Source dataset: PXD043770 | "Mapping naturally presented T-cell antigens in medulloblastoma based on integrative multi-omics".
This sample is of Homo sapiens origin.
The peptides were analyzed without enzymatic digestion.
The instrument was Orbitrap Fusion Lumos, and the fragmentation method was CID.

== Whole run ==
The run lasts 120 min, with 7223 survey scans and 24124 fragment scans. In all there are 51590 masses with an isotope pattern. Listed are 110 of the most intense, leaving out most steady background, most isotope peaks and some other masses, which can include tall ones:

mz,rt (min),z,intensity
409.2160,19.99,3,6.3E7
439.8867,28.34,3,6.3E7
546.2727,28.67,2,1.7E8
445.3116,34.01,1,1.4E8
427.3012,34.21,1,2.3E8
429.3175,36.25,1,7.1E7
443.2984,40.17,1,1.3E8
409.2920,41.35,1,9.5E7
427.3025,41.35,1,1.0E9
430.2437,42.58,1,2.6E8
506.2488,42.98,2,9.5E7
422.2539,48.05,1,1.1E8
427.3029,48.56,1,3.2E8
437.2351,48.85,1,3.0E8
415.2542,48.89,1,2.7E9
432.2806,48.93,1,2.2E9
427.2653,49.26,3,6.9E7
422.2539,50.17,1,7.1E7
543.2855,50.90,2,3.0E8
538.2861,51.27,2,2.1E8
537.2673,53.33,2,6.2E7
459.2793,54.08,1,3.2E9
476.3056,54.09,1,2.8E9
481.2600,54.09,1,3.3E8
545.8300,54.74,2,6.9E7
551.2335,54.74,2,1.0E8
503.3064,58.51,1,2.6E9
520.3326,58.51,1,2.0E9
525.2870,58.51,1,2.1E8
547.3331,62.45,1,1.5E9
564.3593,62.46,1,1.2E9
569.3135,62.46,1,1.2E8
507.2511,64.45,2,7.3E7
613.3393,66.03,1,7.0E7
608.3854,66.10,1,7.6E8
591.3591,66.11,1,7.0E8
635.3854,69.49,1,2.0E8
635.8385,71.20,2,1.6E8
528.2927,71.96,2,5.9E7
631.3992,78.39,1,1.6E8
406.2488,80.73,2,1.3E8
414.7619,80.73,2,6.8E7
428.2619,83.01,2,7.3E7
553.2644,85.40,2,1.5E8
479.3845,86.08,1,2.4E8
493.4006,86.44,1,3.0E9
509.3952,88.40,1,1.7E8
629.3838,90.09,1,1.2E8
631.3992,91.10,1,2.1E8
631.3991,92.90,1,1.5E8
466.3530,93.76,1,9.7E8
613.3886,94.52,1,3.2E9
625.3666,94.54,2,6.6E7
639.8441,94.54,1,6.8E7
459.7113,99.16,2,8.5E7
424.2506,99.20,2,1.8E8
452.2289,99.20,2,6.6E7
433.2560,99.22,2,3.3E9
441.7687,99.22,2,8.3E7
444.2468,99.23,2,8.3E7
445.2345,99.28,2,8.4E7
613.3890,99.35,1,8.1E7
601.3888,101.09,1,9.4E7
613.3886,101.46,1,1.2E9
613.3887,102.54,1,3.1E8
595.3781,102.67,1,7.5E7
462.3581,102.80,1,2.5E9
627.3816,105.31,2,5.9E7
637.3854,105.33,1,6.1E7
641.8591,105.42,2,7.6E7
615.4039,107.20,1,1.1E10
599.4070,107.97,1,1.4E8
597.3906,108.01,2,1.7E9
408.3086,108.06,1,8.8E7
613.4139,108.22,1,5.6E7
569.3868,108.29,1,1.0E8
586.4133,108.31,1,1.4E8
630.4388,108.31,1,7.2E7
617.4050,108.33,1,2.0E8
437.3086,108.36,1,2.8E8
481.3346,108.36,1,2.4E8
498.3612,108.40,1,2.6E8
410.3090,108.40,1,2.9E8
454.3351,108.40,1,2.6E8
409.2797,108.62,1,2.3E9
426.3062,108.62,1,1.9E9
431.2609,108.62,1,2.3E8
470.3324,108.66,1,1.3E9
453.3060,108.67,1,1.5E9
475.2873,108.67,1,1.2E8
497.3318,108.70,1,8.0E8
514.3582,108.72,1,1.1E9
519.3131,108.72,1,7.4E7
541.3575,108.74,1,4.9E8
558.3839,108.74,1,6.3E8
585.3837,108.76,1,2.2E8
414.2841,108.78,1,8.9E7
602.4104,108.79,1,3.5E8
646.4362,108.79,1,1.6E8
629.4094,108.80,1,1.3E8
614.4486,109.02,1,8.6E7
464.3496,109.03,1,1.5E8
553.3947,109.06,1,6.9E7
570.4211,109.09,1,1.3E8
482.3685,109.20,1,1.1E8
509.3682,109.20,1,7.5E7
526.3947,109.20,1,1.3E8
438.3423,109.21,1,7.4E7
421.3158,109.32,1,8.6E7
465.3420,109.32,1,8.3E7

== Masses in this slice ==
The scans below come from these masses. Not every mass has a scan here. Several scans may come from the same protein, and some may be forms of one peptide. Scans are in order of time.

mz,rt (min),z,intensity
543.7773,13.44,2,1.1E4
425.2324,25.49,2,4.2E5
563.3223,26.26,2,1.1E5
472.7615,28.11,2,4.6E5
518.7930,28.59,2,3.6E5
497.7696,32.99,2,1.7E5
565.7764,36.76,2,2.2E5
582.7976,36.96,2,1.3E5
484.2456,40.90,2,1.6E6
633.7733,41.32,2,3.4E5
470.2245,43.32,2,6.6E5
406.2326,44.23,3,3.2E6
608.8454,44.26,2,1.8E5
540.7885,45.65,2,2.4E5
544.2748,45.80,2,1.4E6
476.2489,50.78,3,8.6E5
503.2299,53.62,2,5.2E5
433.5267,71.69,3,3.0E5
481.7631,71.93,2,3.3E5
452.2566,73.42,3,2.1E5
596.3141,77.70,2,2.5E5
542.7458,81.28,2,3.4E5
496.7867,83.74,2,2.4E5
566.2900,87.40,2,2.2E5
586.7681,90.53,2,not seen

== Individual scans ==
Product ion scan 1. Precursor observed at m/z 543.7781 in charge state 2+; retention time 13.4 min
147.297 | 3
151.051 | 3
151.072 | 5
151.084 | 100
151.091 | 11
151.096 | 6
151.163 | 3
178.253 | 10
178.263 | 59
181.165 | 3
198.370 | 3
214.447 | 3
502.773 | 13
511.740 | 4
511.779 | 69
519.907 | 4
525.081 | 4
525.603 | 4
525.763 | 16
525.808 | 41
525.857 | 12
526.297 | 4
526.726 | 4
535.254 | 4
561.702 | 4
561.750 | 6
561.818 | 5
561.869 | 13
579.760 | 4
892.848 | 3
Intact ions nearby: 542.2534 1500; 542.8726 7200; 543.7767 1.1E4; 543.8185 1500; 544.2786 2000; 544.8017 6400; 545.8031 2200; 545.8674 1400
Possible peptides: no reliable match

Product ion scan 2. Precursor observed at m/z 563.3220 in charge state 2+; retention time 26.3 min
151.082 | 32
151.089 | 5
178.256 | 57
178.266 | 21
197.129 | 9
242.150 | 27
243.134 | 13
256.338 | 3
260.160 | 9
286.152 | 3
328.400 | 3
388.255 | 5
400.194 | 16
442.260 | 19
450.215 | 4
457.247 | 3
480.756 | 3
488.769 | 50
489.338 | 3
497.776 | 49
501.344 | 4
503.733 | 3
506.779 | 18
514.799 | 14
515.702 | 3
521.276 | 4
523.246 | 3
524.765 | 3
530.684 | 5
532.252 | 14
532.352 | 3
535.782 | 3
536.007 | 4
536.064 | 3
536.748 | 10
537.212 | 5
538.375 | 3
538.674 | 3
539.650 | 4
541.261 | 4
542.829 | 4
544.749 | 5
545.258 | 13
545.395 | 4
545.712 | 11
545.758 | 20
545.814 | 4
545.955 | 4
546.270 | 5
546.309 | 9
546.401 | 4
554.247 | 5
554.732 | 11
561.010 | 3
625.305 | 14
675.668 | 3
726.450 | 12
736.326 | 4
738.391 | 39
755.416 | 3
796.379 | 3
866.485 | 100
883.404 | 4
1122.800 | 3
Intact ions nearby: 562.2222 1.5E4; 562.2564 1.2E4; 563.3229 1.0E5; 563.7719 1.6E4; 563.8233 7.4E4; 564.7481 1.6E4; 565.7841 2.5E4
Possible peptides:
1. RENPQLKQI | 99%
Source protein: Protein OS-9 (OS9, Q13438)
Peak annotations: 260.16 y2, 388.26 y3, 501.34 y4, 726.45 y6, 286.15 b2, 400.19 b3, 625.31 b5, 738.39 b6, 866.49 b7, 497.78 b8++, 242.15 y2-H2O, 243.13 y2-NH3, 488.77 b8-H2O++

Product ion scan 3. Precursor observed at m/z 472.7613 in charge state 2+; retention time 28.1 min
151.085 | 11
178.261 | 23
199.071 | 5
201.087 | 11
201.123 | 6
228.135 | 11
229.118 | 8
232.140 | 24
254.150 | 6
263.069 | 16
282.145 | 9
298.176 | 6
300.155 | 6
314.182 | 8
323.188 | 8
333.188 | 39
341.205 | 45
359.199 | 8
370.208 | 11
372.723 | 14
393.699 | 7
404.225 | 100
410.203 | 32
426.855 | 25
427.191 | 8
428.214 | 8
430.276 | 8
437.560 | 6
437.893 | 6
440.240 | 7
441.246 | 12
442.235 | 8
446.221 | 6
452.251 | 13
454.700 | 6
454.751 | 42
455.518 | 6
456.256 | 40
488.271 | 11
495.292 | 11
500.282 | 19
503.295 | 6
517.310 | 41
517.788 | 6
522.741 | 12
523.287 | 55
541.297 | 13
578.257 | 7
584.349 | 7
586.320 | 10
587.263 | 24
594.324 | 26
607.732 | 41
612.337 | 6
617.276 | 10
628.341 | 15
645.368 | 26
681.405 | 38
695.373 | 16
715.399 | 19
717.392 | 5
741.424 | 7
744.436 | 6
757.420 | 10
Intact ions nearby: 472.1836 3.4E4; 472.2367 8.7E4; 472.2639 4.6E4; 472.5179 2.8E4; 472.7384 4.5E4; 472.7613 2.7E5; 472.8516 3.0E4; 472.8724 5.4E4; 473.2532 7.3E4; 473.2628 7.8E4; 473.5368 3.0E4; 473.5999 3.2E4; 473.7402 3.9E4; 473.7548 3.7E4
Possible peptides:
1. EAVQIATGR | 99%
Source protein: Sialidase-4 (NEU4, Q8WWR8)
Peak annotations: 232.14 y2, 333.19 y3, 404.23 y4, 517.31 y5, 645.37 y6, 323.19 y6++, 744.44 y7, 372.72 y7++, 201.09 b2, 300.16 b3, 428.21 b4, 541.30 b5, 612.34 b6, 500.28 y5-NH3, 628.34 y6-NH3, 314.18 y6-H2O++, 282.15 b3-H2O, 410.20 b4-H2O, 523.29 b5-H2O, 594.32 b6-H2O, 695.37 b7-H2O, 228.14 internal-VQ

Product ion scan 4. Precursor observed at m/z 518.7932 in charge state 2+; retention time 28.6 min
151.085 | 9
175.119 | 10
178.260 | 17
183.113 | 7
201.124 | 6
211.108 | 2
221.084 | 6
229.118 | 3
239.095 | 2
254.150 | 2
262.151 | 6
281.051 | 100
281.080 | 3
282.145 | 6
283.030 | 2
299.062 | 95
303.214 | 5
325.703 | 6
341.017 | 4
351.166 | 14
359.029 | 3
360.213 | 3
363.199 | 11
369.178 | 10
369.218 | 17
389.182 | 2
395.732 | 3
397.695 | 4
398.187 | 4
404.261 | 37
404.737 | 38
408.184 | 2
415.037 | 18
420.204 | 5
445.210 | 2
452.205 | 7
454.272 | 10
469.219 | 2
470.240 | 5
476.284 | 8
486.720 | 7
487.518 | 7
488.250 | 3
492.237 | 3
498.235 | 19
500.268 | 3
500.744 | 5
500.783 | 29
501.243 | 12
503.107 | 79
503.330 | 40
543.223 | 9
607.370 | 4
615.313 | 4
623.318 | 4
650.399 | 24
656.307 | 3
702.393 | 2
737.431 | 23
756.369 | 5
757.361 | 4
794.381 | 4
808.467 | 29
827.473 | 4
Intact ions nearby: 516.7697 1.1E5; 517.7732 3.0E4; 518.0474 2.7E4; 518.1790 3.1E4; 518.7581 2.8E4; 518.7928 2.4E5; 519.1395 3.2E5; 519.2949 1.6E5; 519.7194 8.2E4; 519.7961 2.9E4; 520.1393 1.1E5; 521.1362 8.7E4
Possible peptides:
1. EVASFVTKR | 99%
Source protein: Thiamine-triphosphatase (THTPA, Q9BU02)
Peak annotations: 175.12 y1, 303.21 y2, 404.26 y3, 503.33 y4, 650.40 y5, 325.70 y5++, 737.43 y6, 369.22 y6++, 808.47 y7, 404.74 y7++, 454.27 y8++, 229.12 b2, 360.21 y6-H2O++, 395.73 y7-H2O++, 211.11 b2-H2O, 282.15 b3-H2O, 369.18 b4-H2O, 615.31 b6-H2O, 201.12 a2, 476.28 internal-FVTK

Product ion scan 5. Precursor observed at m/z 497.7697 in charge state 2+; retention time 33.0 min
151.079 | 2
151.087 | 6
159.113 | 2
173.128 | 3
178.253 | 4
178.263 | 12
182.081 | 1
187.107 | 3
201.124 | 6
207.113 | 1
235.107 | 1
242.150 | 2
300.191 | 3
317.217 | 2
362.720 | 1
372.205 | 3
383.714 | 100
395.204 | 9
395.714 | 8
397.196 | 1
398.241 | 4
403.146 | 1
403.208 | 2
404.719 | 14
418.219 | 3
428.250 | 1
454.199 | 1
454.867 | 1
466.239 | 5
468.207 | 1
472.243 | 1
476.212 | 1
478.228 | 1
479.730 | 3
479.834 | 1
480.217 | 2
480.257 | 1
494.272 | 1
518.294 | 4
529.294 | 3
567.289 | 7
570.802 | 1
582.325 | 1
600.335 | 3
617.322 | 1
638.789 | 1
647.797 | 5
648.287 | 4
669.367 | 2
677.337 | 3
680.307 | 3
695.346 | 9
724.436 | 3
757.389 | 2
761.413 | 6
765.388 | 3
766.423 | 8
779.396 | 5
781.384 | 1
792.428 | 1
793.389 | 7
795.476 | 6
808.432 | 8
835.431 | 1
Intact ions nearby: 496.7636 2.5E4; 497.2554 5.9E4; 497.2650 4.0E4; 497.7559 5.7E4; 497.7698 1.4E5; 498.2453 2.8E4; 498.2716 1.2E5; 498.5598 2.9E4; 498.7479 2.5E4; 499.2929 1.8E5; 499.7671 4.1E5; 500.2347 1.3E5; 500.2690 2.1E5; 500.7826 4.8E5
Possible peptides:
1. SVIQTAGYR | 99%
Source protein: Lethal(3)malignant brain tumor-like protein 2 (L3MBTL2, Q969R5)
Peak annotations: 395.20 y3, 466.24 y4, 567.29 y5, 695.35 y6, 808.43 y7, 404.72 y7++, 187.11 b2, 300.19 b3, 428.25 b4, 529.29 b5, 600.34 b6, 677.34 y6-H2O, 395.71 y7-H2O++, 582.33 b6-H2O, 159.11 a2

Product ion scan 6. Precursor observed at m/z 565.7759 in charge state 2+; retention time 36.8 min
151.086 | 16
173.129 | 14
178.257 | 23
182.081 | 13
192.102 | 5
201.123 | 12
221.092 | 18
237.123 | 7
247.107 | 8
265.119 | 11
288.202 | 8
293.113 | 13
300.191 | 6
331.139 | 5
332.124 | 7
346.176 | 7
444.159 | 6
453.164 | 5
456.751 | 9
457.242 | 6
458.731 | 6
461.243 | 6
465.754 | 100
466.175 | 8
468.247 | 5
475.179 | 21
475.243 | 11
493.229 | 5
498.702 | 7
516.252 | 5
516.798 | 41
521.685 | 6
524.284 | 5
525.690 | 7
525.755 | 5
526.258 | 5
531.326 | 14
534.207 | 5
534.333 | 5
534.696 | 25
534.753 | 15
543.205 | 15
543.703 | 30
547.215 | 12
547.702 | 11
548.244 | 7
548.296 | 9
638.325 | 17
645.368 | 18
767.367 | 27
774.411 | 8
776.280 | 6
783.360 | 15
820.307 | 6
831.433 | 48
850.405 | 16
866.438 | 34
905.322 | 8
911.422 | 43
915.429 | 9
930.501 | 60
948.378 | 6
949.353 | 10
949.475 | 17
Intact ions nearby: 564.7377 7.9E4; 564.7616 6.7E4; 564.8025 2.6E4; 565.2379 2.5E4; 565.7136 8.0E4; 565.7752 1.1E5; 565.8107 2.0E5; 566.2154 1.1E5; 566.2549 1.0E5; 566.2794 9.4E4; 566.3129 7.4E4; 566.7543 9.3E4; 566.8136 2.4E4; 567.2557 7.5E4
Possible peptides:
1. YTVENSRVY | 99%
Source protein: Ribosomal oxygenase 1 (RIOX1, Q9H6W3)
Peak annotations: 182.08 y1, 524.28 y4, 638.33 y5, 767.37 y6, 866.44 y7, 265.12 b2, 493.23 b4, 850.41 b7, 949.48 b8, 475.24 b8++, 247.11 b2-H2O, 346.18 b3-H2O, 237.12 a2
Probable co-eluting peptide: TVVGENGSVLR/2 at m/z 565.81, with 201.12 b2, 288.20 y2, 300.19 b3, 531.33 y5, 645.37 y6, 774.41 y7, 831.43 y8, 930.50 y9

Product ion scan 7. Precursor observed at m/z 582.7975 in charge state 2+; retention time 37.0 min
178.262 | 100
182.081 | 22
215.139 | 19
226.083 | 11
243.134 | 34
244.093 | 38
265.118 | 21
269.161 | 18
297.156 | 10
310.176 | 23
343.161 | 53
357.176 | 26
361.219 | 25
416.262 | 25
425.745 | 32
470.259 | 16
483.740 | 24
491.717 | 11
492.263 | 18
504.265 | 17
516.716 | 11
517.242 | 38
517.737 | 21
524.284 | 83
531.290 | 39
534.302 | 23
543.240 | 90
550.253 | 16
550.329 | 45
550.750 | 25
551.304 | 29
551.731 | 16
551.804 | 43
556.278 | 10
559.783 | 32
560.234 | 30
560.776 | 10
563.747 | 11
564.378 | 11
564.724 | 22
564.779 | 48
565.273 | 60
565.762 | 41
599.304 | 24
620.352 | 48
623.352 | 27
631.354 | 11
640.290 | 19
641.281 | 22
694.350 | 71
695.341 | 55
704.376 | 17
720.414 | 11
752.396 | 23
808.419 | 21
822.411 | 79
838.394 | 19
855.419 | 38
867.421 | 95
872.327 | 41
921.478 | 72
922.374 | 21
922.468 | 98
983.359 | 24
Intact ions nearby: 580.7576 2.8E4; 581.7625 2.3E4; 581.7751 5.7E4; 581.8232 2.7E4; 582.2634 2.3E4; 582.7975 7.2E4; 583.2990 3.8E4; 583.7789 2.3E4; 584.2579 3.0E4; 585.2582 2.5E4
Possible peptides:
1. LENLEQQKY | 99%
Source protein: V-type proton ATPase subunit H (ATP6V1H, Q9UI12)
Peak annotations: 182.08 y1, 310.18 y2, 695.34 y5, 808.42 y6, 922.47 y7, 243.13 b2, 357.18 b3, 470.26 b4, 599.30 b5, 855.42 b7, 492.26 b8++, 838.39 b7-NH3, 215.14 a2
Probable co-eluting peptide: NEVQYDQRL/2 at m/z 582.79, with 244.09 b2, 343.16 b3, 416.26 y3, 531.29 y4, 694.35 y5, 822.41 y6, 921.48 y7

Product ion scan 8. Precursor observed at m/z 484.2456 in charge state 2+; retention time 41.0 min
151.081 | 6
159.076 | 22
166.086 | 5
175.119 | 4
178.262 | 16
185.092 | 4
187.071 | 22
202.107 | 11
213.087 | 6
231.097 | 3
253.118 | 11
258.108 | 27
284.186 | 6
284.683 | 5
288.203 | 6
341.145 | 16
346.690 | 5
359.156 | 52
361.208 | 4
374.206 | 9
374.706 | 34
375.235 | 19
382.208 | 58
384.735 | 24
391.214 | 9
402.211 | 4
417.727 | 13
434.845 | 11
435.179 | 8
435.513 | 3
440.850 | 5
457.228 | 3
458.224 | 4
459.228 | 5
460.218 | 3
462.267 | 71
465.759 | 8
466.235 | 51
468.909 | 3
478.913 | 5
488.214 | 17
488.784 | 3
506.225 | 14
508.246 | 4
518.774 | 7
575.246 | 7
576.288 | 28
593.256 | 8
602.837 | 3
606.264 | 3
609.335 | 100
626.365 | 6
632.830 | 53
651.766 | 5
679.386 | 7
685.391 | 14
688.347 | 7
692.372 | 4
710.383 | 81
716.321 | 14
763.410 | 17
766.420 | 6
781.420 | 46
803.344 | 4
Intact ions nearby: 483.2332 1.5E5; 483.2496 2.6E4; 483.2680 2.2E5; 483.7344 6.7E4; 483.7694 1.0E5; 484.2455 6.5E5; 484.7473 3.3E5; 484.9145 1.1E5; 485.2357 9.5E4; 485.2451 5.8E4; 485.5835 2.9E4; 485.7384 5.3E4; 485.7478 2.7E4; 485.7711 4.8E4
Possible peptides:
1. DAATFSSLR | 99%
Source protein: Protein bicaudal D homolog 1 (BICD1, Q96G01) (or a close relative)
Peak annotations: 175.12 y1, 288.20 y2, 375.24 y3, 462.27 y4, 609.34 y5, 710.38 y6, 781.42 y7, 391.21 y7++, 187.07 b2, 258.11 b3, 359.16 b4, 506.23 b5, 593.26 b6, 692.37 y6-H2O, 346.69 y6-H2O++, 763.41 y7-H2O, 382.21 y7-H2O++, 417.73 y8-H2O++, 341.15 b4-H2O, 488.21 b5-H2O, 575.25 b6-H2O, 159.08 a2

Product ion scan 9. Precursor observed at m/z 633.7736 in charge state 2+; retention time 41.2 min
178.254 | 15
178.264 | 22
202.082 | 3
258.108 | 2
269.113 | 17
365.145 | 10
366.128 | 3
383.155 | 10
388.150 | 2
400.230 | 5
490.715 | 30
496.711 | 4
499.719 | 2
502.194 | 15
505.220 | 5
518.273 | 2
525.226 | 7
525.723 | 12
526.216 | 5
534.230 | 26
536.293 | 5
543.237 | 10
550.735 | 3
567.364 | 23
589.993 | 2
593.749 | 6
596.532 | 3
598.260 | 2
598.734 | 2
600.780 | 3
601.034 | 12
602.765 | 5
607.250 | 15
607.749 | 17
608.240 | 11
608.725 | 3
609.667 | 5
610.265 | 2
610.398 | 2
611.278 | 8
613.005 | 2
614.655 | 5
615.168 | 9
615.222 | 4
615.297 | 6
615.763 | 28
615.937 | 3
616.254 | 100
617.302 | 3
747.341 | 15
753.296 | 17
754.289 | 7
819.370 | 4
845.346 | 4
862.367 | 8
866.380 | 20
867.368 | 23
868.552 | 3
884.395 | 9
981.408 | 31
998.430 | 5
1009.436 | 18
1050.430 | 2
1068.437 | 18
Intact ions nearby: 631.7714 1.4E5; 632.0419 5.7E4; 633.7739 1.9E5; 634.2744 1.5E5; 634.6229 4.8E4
Possible peptides:
1. QEFDNHINSY | 99%
Source protein: Zinc finger protein 804A (ZNF804A, Q7Z570) (or a close relative)
Peak annotations: 269.11 y2, 383.16 y3, 747.34 y6, 862.37 y7, 1009.44 y8, 505.22 y8++, 258.11 b2, 884.40 b7, 998.43 b8, 499.72 b8++, 543.24 b9++, 365.15 y3-H2O, 366.13 y3-NH3, 845.35 y7-NH3, 496.71 y8-NH3++, 388.15 b3-NH3, 502.19 b4-H2O, 753.30 b6-H2O, 866.38 b7-H2O, 867.37 b7-NH3, 981.41 b8-NH3, 490.72 b8-H2O++, 1068.44 b9-NH3, 534.23 b9-H2O++, 202.08 internal-NS

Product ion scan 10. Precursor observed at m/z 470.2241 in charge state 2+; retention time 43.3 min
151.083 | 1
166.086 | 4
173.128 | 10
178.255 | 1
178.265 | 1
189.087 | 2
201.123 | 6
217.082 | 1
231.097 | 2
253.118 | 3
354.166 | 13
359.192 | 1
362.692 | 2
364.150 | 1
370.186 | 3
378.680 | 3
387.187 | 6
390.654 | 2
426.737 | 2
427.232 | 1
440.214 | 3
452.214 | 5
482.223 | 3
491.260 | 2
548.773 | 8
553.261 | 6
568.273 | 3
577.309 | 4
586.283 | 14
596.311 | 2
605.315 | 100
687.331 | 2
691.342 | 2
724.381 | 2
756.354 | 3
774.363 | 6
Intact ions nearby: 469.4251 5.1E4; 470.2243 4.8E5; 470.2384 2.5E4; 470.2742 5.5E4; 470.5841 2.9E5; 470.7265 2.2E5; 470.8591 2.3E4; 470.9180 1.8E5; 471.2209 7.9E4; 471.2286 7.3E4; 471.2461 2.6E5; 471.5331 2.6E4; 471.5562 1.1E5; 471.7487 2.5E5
Possible peptides:
1. TEGVAQTSF | 85%
2. EKEAQTSF | 10%
Source protein: HLA class II histocompatibility antigen, DO alpha chain (HLA-DOA, P06340)
Peak annotations (best match): 166.09 y1, 253.12 y2, 354.17 y3, 482.22 y4, 553.26 y5, 231.10 b2, 387.19 b4, 586.28 b6, 687.33 b7, 774.36 b8, 691.34 y7-H2O, 440.21 b5-H2O, 568.27 b6-H2O, 756.35 b8-H2O, 359.19 a4

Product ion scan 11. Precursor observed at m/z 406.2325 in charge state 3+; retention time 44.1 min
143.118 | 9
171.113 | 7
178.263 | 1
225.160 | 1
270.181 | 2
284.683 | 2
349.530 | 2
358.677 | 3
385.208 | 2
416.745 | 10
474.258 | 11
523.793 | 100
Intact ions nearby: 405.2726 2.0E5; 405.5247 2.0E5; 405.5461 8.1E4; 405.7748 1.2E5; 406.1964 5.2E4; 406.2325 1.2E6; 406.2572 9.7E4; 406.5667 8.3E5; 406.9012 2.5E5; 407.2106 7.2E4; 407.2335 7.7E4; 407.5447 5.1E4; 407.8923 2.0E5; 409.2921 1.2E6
Possible peptides:
1. AVVDVRIGMTR | 90%
Source protein: Nucleolin (NCL, P19338)
Peak annotations: 416.75 y7++, 474.26 y8++, 523.79 y9++, 349.53 y9+++, 171.11 b2, 270.18 b3, 385.21 b4, 143.12 a2

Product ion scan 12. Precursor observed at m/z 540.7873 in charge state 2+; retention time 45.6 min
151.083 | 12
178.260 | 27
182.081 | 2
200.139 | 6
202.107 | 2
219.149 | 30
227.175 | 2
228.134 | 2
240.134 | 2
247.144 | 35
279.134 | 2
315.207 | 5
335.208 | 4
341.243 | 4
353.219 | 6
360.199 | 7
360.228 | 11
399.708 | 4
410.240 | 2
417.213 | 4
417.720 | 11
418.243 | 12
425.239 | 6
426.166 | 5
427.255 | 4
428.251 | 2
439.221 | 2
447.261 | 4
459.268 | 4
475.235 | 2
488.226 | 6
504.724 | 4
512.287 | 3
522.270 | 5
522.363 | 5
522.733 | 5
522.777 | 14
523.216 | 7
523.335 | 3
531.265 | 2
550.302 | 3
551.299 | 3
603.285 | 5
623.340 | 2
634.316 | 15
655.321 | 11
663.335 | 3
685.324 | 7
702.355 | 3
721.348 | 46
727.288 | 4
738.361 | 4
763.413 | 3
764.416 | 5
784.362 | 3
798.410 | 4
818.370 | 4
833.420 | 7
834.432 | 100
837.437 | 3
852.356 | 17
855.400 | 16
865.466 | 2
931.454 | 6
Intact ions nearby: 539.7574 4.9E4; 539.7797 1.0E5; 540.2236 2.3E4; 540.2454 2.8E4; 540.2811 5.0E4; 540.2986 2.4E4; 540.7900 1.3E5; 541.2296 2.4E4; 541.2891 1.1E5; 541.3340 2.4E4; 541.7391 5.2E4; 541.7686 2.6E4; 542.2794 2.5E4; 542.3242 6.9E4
Possible peptides:
1. FVISTDGSVR | 90%
Source protein: Probable E3 ubiquitin-protein ligase HERC1 (HERC1, Q15751)
Peak annotations: 418.24 y4, 634.32 y6, 721.35 y7, 834.43 y8, 417.72 y8++, 247.14 b2, 360.23 b3, 447.26 b4, 663.34 b6, 219.15 a2
Probable co-eluting peptide: IIAEPGRYY/2 at m/z 541.29, with 182.08 y1, 227.18 b2, 427.26 b4, 655.32 y5, 784.36 y6, 855.40 y7

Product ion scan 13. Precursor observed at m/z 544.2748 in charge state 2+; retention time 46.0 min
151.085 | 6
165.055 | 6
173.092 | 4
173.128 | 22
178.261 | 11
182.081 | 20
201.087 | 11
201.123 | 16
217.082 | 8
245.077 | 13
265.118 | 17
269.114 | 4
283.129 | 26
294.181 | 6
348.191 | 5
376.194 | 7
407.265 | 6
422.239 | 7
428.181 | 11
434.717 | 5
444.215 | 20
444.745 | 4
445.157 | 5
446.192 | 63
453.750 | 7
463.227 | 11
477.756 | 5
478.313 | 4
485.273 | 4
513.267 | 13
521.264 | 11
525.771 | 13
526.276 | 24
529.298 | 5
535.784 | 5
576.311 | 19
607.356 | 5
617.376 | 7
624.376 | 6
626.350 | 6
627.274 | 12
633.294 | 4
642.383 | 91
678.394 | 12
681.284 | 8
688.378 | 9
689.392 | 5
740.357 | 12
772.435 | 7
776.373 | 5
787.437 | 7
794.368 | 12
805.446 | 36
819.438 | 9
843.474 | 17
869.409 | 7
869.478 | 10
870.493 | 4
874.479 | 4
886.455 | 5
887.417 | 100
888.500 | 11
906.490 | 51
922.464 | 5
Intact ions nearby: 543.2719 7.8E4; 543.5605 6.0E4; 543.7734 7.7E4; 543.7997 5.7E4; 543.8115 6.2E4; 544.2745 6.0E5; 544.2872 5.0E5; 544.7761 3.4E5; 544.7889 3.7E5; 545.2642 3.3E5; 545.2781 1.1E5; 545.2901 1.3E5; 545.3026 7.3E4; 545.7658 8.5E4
Possible peptides:
1. TVFLRSDSY | 99%
Source protein: Translocation protein SEC63 homolog (SEC63, Q9UGP8)
Peak annotations: 182.08 y1, 269.11 y2, 627.27 y5, 740.36 y6, 887.42 y7, 444.22 y7++, 201.12 b2, 348.19 b3, 617.38 b5, 819.44 b7, 869.41 y7-H2O, 173.13 a2

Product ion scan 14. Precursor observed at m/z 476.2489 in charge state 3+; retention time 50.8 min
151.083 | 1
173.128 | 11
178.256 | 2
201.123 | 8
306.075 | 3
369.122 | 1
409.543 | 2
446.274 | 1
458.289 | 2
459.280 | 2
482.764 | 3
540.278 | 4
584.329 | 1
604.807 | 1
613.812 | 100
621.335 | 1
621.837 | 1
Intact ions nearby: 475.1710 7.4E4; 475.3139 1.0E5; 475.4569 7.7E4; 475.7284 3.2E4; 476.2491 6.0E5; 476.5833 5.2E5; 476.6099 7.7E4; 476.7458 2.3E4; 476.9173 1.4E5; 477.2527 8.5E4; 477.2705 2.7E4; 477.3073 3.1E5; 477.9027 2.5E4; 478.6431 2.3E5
Possible peptides:
1. TVFDFKTGQIDR | 90%
Source protein: Intraflagellar transport protein 140 homolog (IFT140, Q96RY7)
Peak annotations: 482.76 y8++, 540.28 y9++, 613.81 y10++, 409.54 y10+++, 201.12 b2, 604.81 y10-H2O++, 173.13 a2

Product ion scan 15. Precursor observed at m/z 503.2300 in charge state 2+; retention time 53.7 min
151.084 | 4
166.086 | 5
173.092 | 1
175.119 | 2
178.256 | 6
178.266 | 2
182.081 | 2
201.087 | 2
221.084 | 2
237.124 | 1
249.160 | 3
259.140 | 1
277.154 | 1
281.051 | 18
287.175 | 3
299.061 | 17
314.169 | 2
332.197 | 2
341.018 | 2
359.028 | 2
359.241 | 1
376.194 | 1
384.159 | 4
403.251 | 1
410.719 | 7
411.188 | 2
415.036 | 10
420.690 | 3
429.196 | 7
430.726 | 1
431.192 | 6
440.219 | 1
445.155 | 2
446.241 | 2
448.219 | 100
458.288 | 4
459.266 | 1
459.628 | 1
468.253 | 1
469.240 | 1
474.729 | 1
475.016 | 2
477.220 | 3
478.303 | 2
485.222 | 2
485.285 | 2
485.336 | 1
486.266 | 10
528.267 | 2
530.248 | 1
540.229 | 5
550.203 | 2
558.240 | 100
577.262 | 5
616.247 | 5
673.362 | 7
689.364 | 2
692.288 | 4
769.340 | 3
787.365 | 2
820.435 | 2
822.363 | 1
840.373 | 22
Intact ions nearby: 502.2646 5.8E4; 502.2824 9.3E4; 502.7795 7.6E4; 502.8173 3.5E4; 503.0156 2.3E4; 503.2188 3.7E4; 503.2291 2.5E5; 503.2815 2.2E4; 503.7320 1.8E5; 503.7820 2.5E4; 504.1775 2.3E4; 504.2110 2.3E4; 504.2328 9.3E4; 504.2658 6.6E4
Possible peptides:
1. AEIDEPNAF | 99%
Source protein: Serine/threonine-protein phosphatase 6 regulatory ankyrin repeat subunit C (ANKRD52, Q8NB46)
Peak annotations: 166.09 y1, 237.12 y2, 448.22 y4, 577.26 y5, 692.29 y6, 201.09 b2, 314.17 b3, 429.20 b4, 558.24 b5, 769.34 b7, 840.37 b8, 431.19 y4-NH3, 787.37 y7-H2O, 411.19 b4-H2O, 540.23 b5-H2O, 822.36 b8-H2O, 173.09 a2, 530.25 a5
Probable co-eluting peptide: IAFPSIGSGR/2 at m/z 502.78, with 175.12 y1, 332.20 b3, 376.19 y4, 673.36 y7, 820.44 y8

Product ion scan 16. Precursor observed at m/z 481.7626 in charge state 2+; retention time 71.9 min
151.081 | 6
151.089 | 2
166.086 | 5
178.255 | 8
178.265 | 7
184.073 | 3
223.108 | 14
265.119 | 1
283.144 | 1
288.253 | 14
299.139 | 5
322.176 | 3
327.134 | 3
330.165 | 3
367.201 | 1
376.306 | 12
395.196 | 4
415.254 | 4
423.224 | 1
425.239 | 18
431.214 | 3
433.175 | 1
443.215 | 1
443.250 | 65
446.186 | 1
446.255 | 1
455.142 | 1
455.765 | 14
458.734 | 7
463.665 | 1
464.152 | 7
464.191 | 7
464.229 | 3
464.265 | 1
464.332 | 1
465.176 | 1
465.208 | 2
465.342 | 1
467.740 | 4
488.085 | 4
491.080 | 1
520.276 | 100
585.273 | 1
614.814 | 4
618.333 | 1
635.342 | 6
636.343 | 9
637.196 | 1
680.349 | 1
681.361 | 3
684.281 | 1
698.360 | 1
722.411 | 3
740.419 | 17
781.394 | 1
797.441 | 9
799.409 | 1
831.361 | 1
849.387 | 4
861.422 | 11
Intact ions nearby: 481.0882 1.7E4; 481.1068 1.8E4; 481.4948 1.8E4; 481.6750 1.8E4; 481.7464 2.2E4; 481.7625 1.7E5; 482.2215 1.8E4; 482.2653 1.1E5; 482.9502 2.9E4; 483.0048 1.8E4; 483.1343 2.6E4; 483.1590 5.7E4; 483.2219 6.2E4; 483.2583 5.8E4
Possible peptides:
1. VETLPTVGF | 99%
Source protein: ADP-ribosylation factor-like protein 11 (ARL11, Q969Q4)
Peak annotations: 166.09 y1, 223.11 y2, 322.18 y3, 423.22 y4, 520.28 y5, 330.17 b3, 443.25 b4, 740.42 b7, 797.44 b8, 425.24 b4-H2O, 722.41 b7-H2O, 415.25 a4

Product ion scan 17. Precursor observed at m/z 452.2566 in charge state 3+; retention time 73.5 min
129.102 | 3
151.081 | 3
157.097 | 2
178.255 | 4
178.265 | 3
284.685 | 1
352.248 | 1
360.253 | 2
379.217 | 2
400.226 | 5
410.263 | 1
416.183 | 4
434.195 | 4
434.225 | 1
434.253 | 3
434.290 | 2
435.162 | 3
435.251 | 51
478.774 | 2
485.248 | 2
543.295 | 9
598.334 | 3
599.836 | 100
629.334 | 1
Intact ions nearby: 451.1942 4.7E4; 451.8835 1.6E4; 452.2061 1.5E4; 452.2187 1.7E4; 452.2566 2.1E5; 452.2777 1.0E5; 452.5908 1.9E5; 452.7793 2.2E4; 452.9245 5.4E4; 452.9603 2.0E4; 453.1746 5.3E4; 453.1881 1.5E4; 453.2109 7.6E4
Possible peptides:
1. GVLEMVKIFRY | 99%
Source protein: Unconventional myosin-XVI (MYO16, Q9Y6X6)
Peak annotations: 485.25 y3, 598.33 y4, 478.77 y7++, 543.30 y8++, 599.84 y9++, 400.23 y9+++, 157.10 b2, 629.33 b6, 379.22 b7++, 129.10 a2

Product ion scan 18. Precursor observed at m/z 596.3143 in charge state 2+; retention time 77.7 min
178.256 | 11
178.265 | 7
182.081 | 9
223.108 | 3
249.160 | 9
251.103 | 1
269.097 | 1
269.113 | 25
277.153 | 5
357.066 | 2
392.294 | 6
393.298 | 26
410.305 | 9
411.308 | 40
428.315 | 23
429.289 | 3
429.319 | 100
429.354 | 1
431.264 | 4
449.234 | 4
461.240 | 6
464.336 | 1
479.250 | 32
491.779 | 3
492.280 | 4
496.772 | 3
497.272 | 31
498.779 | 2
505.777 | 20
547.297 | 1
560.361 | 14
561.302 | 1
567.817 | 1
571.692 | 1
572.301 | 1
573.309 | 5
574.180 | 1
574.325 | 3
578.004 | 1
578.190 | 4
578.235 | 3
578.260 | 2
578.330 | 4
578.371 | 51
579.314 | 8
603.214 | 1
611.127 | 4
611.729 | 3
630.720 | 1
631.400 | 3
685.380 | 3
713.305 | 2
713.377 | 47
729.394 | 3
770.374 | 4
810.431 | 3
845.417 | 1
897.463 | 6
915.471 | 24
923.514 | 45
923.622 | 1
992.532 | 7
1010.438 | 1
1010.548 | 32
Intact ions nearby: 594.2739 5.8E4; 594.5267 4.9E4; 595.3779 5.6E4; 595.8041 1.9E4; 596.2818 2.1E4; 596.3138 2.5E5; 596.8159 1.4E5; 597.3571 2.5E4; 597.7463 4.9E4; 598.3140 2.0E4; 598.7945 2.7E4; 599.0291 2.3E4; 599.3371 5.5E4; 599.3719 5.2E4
Possible peptides:
1. YLWHIPLSY | 99%
Source protein: Leucyl-cystinyl aminopeptidase (LNPEP, Q9UIQ6)
Peak annotations: 182.08 y1, 269.11 y2, 479.25 y4, 729.39 y6, 915.47 y7, 277.15 b2, 713.38 b5, 810.43 b6, 923.51 b7, 1010.55 b8, 505.78 b8++, 251.10 y2-H2O, 461.24 y4-H2O, 574.33 y5-H2O, 897.46 y7-H2O, 449.23 y7-H2O++, 992.53 b8-H2O, 496.77 b8-H2O++, 249.16 a2, 685.38 a5

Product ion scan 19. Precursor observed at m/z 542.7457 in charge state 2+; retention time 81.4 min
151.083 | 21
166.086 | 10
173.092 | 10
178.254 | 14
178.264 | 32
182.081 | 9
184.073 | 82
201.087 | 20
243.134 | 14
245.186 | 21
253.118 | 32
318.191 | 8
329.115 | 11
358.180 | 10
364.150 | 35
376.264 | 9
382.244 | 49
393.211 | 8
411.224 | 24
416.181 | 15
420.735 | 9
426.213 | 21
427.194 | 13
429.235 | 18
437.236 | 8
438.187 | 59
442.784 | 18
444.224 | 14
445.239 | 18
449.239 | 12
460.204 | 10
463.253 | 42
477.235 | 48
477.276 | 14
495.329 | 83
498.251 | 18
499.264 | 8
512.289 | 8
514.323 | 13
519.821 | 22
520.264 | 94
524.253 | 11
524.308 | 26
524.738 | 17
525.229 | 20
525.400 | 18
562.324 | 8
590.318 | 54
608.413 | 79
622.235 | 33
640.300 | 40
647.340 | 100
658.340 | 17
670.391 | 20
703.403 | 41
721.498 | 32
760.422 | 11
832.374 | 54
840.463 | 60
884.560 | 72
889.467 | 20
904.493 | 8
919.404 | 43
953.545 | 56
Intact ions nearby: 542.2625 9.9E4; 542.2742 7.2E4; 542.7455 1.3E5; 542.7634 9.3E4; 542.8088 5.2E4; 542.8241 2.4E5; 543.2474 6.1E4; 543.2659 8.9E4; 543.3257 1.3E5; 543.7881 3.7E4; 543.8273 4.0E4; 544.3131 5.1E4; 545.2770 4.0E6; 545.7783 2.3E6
Possible peptides:
1. EEFTDPLSF | 90%
Source protein: Lysine-specific demethylase 5A (KDM5A, P29375)
Peak annotations: 166.09 y1, 253.12 y2, 463.25 y4, 622.24 b5, 832.37 b7, 919.40 b8
Probable co-eluting peptide: AEYLILHLI/2 at m/z 542.82, with 201.09 b2, 245.19 y2, 364.15 b3, 382.24 y3, 477.24 b4, 495.33 y4, 590.32 b5, 608.41 y5, 703.40 b6, 721.50 y6, 840.46 b7, 884.56 y7, 953.55 b8

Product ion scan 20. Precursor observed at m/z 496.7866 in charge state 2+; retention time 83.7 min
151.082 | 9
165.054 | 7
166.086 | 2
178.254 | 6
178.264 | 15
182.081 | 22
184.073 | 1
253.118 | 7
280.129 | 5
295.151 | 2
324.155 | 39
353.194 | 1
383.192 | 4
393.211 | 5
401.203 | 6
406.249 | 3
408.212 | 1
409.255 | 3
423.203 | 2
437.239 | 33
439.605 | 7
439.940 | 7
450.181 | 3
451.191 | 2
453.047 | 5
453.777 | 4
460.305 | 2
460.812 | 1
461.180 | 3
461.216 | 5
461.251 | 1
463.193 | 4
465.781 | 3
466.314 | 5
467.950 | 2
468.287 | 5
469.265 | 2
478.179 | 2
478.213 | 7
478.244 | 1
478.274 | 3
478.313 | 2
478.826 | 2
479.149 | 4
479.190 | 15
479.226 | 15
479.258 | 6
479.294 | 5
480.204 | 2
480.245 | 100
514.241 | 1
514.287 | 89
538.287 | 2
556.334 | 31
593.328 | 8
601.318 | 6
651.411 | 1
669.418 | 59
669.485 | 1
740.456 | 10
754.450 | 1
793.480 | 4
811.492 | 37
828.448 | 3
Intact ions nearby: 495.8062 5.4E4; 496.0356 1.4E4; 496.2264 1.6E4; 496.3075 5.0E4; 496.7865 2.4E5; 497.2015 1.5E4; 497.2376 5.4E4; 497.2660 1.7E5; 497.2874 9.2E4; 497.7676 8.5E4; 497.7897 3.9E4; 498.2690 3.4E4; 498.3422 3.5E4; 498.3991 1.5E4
Possible peptides:
1. LLTDIIAAY | 99%
Source protein: Mitochondrial inner membrane m-AAA protease component AFG3L2 (AFG3L2, Q9Y4W6)
Peak annotations: 182.08 y1, 253.12 y2, 324.16 y3, 437.24 y4, 556.33 b5, 669.42 b6, 740.46 b7, 811.49 b8, 651.41 b6-H2O, 793.48 b8-H2O
Probable co-eluting peptide: SEALLSLNF/2 at m/z 497.27, with 166.09 y1, 280.13 y2, 393.21 y3, 401.20 b4, 480.25 y4, 514.29 b5, 593.33 y5, 601.32 b6, 828.45 b8

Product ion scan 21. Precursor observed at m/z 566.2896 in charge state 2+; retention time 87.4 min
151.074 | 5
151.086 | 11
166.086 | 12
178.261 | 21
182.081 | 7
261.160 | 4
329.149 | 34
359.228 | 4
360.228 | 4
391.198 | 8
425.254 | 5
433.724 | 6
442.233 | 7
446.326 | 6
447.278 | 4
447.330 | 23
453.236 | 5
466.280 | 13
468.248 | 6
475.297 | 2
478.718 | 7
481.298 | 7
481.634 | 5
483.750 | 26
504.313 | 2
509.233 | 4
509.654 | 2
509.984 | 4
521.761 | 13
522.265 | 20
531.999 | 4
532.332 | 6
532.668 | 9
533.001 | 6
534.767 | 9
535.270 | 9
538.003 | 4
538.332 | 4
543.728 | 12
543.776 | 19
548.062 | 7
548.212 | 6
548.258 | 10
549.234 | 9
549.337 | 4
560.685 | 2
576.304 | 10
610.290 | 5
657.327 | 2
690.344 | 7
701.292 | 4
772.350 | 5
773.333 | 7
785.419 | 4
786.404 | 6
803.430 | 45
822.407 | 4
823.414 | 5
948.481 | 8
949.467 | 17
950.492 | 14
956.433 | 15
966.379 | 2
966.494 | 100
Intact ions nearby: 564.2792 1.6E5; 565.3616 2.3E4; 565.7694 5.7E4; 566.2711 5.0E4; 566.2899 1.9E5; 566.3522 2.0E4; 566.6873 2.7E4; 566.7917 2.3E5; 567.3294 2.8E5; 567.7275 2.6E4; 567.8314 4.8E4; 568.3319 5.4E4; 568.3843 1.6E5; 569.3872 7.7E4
Possible peptides:
1. IFVDTNLYF | 99%
Source protein: Lipid scramblase CLPTM1L (CLPTM1L, Q96KA5)
Peak annotations: 166.09 y1, 329.15 y2, 442.23 y3, 657.33 y5, 772.35 y6, 261.16 b2, 360.23 b3, 576.30 b5, 690.34 b6, 803.43 b7, 966.49 b8, 785.42 b7-H2O, 786.40 b7-NH3, 948.48 b8-H2O, 949.47 b8-NH3, 391.20 internal-NLY

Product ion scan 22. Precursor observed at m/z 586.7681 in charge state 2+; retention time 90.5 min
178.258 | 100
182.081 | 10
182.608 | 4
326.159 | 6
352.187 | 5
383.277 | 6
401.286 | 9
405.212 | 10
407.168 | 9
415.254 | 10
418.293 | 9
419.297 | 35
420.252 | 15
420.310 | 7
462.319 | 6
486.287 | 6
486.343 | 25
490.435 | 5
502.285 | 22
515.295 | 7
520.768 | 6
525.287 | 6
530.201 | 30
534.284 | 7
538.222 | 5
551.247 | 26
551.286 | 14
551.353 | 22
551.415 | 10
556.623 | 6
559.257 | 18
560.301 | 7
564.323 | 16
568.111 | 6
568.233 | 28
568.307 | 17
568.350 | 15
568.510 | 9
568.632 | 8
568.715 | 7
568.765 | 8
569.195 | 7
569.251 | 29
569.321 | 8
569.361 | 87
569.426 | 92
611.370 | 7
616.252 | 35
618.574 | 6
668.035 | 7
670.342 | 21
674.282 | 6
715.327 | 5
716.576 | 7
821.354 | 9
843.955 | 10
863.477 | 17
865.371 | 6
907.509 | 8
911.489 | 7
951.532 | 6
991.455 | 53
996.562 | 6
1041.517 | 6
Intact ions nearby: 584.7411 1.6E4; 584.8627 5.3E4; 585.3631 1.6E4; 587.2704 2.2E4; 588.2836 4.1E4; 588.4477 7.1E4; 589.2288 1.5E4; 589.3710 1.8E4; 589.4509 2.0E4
Possible peptides:
1. FFYESFGLY | 50%
Source protein: Poly(A) RNA polymerase, mitochondrial (MTPAP, Q9NVV4), if the peptide is right
Peak annotations: 182.08 y1, 352.19 y3, 715.33 y6, 674.28 b5, 821.35 b6, 991.46 b8

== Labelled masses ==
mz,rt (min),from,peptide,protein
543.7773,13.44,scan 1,no label,-
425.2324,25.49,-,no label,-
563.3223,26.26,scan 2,RENPQLKQI,OS9
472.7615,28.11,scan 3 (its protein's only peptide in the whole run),EAVQIATGR,NEU4 (rests on one peptide)
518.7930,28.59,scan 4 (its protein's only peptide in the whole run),EVASFVTKR,THTPA (rests on one peptide)
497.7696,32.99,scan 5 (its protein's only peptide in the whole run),SVIQTAGYR,L3MBTL2 (rests on one peptide)
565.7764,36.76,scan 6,YTVENSRVY,RIOX1
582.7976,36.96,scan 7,LENLEQQKY,ATP6V1H
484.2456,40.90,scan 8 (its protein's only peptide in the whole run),DAATFSSLR,BICD1 (or a close relative) (rests on one peptide)
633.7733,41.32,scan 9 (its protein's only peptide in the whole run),QEFDNHINSY,ZNF804A (or a close relative) (rests on one peptide)
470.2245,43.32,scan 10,TEGVAQTSF,HLA-DOA
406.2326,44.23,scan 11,AVVDVRIGMTR,NCL
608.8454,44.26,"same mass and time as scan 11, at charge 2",AVVDVRIGMTR,NCL
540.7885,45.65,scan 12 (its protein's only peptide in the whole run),FVISTDGSVR,HERC1 (rests on one peptide)
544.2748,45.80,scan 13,TVFLRSDSY,SEC63
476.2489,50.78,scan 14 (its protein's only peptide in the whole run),TVFDFKTGQIDR,IFT140 (rests on one peptide)
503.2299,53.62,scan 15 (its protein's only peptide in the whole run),AEIDEPNAF,ANKRD52 (rests on one peptide)
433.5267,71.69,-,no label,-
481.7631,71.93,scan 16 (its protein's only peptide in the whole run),VETLPTVGF,ARL11 (rests on one peptide)
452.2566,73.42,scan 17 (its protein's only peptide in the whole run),GVLEMVKIFRY,MYO16 (rests on one peptide)
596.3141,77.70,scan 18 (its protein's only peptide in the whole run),YLWHIPLSY,LNPEP (rests on one peptide)
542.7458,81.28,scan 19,EEFTDPLSF,KDM5A
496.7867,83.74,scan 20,LLTDIIAAY,AFG3L2
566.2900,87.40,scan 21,IFVDTNLYF,CLPTM1L
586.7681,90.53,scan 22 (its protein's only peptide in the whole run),FFYESFGLY (uncertain),"MTPAP, if the peptide is right (rests on one peptide)"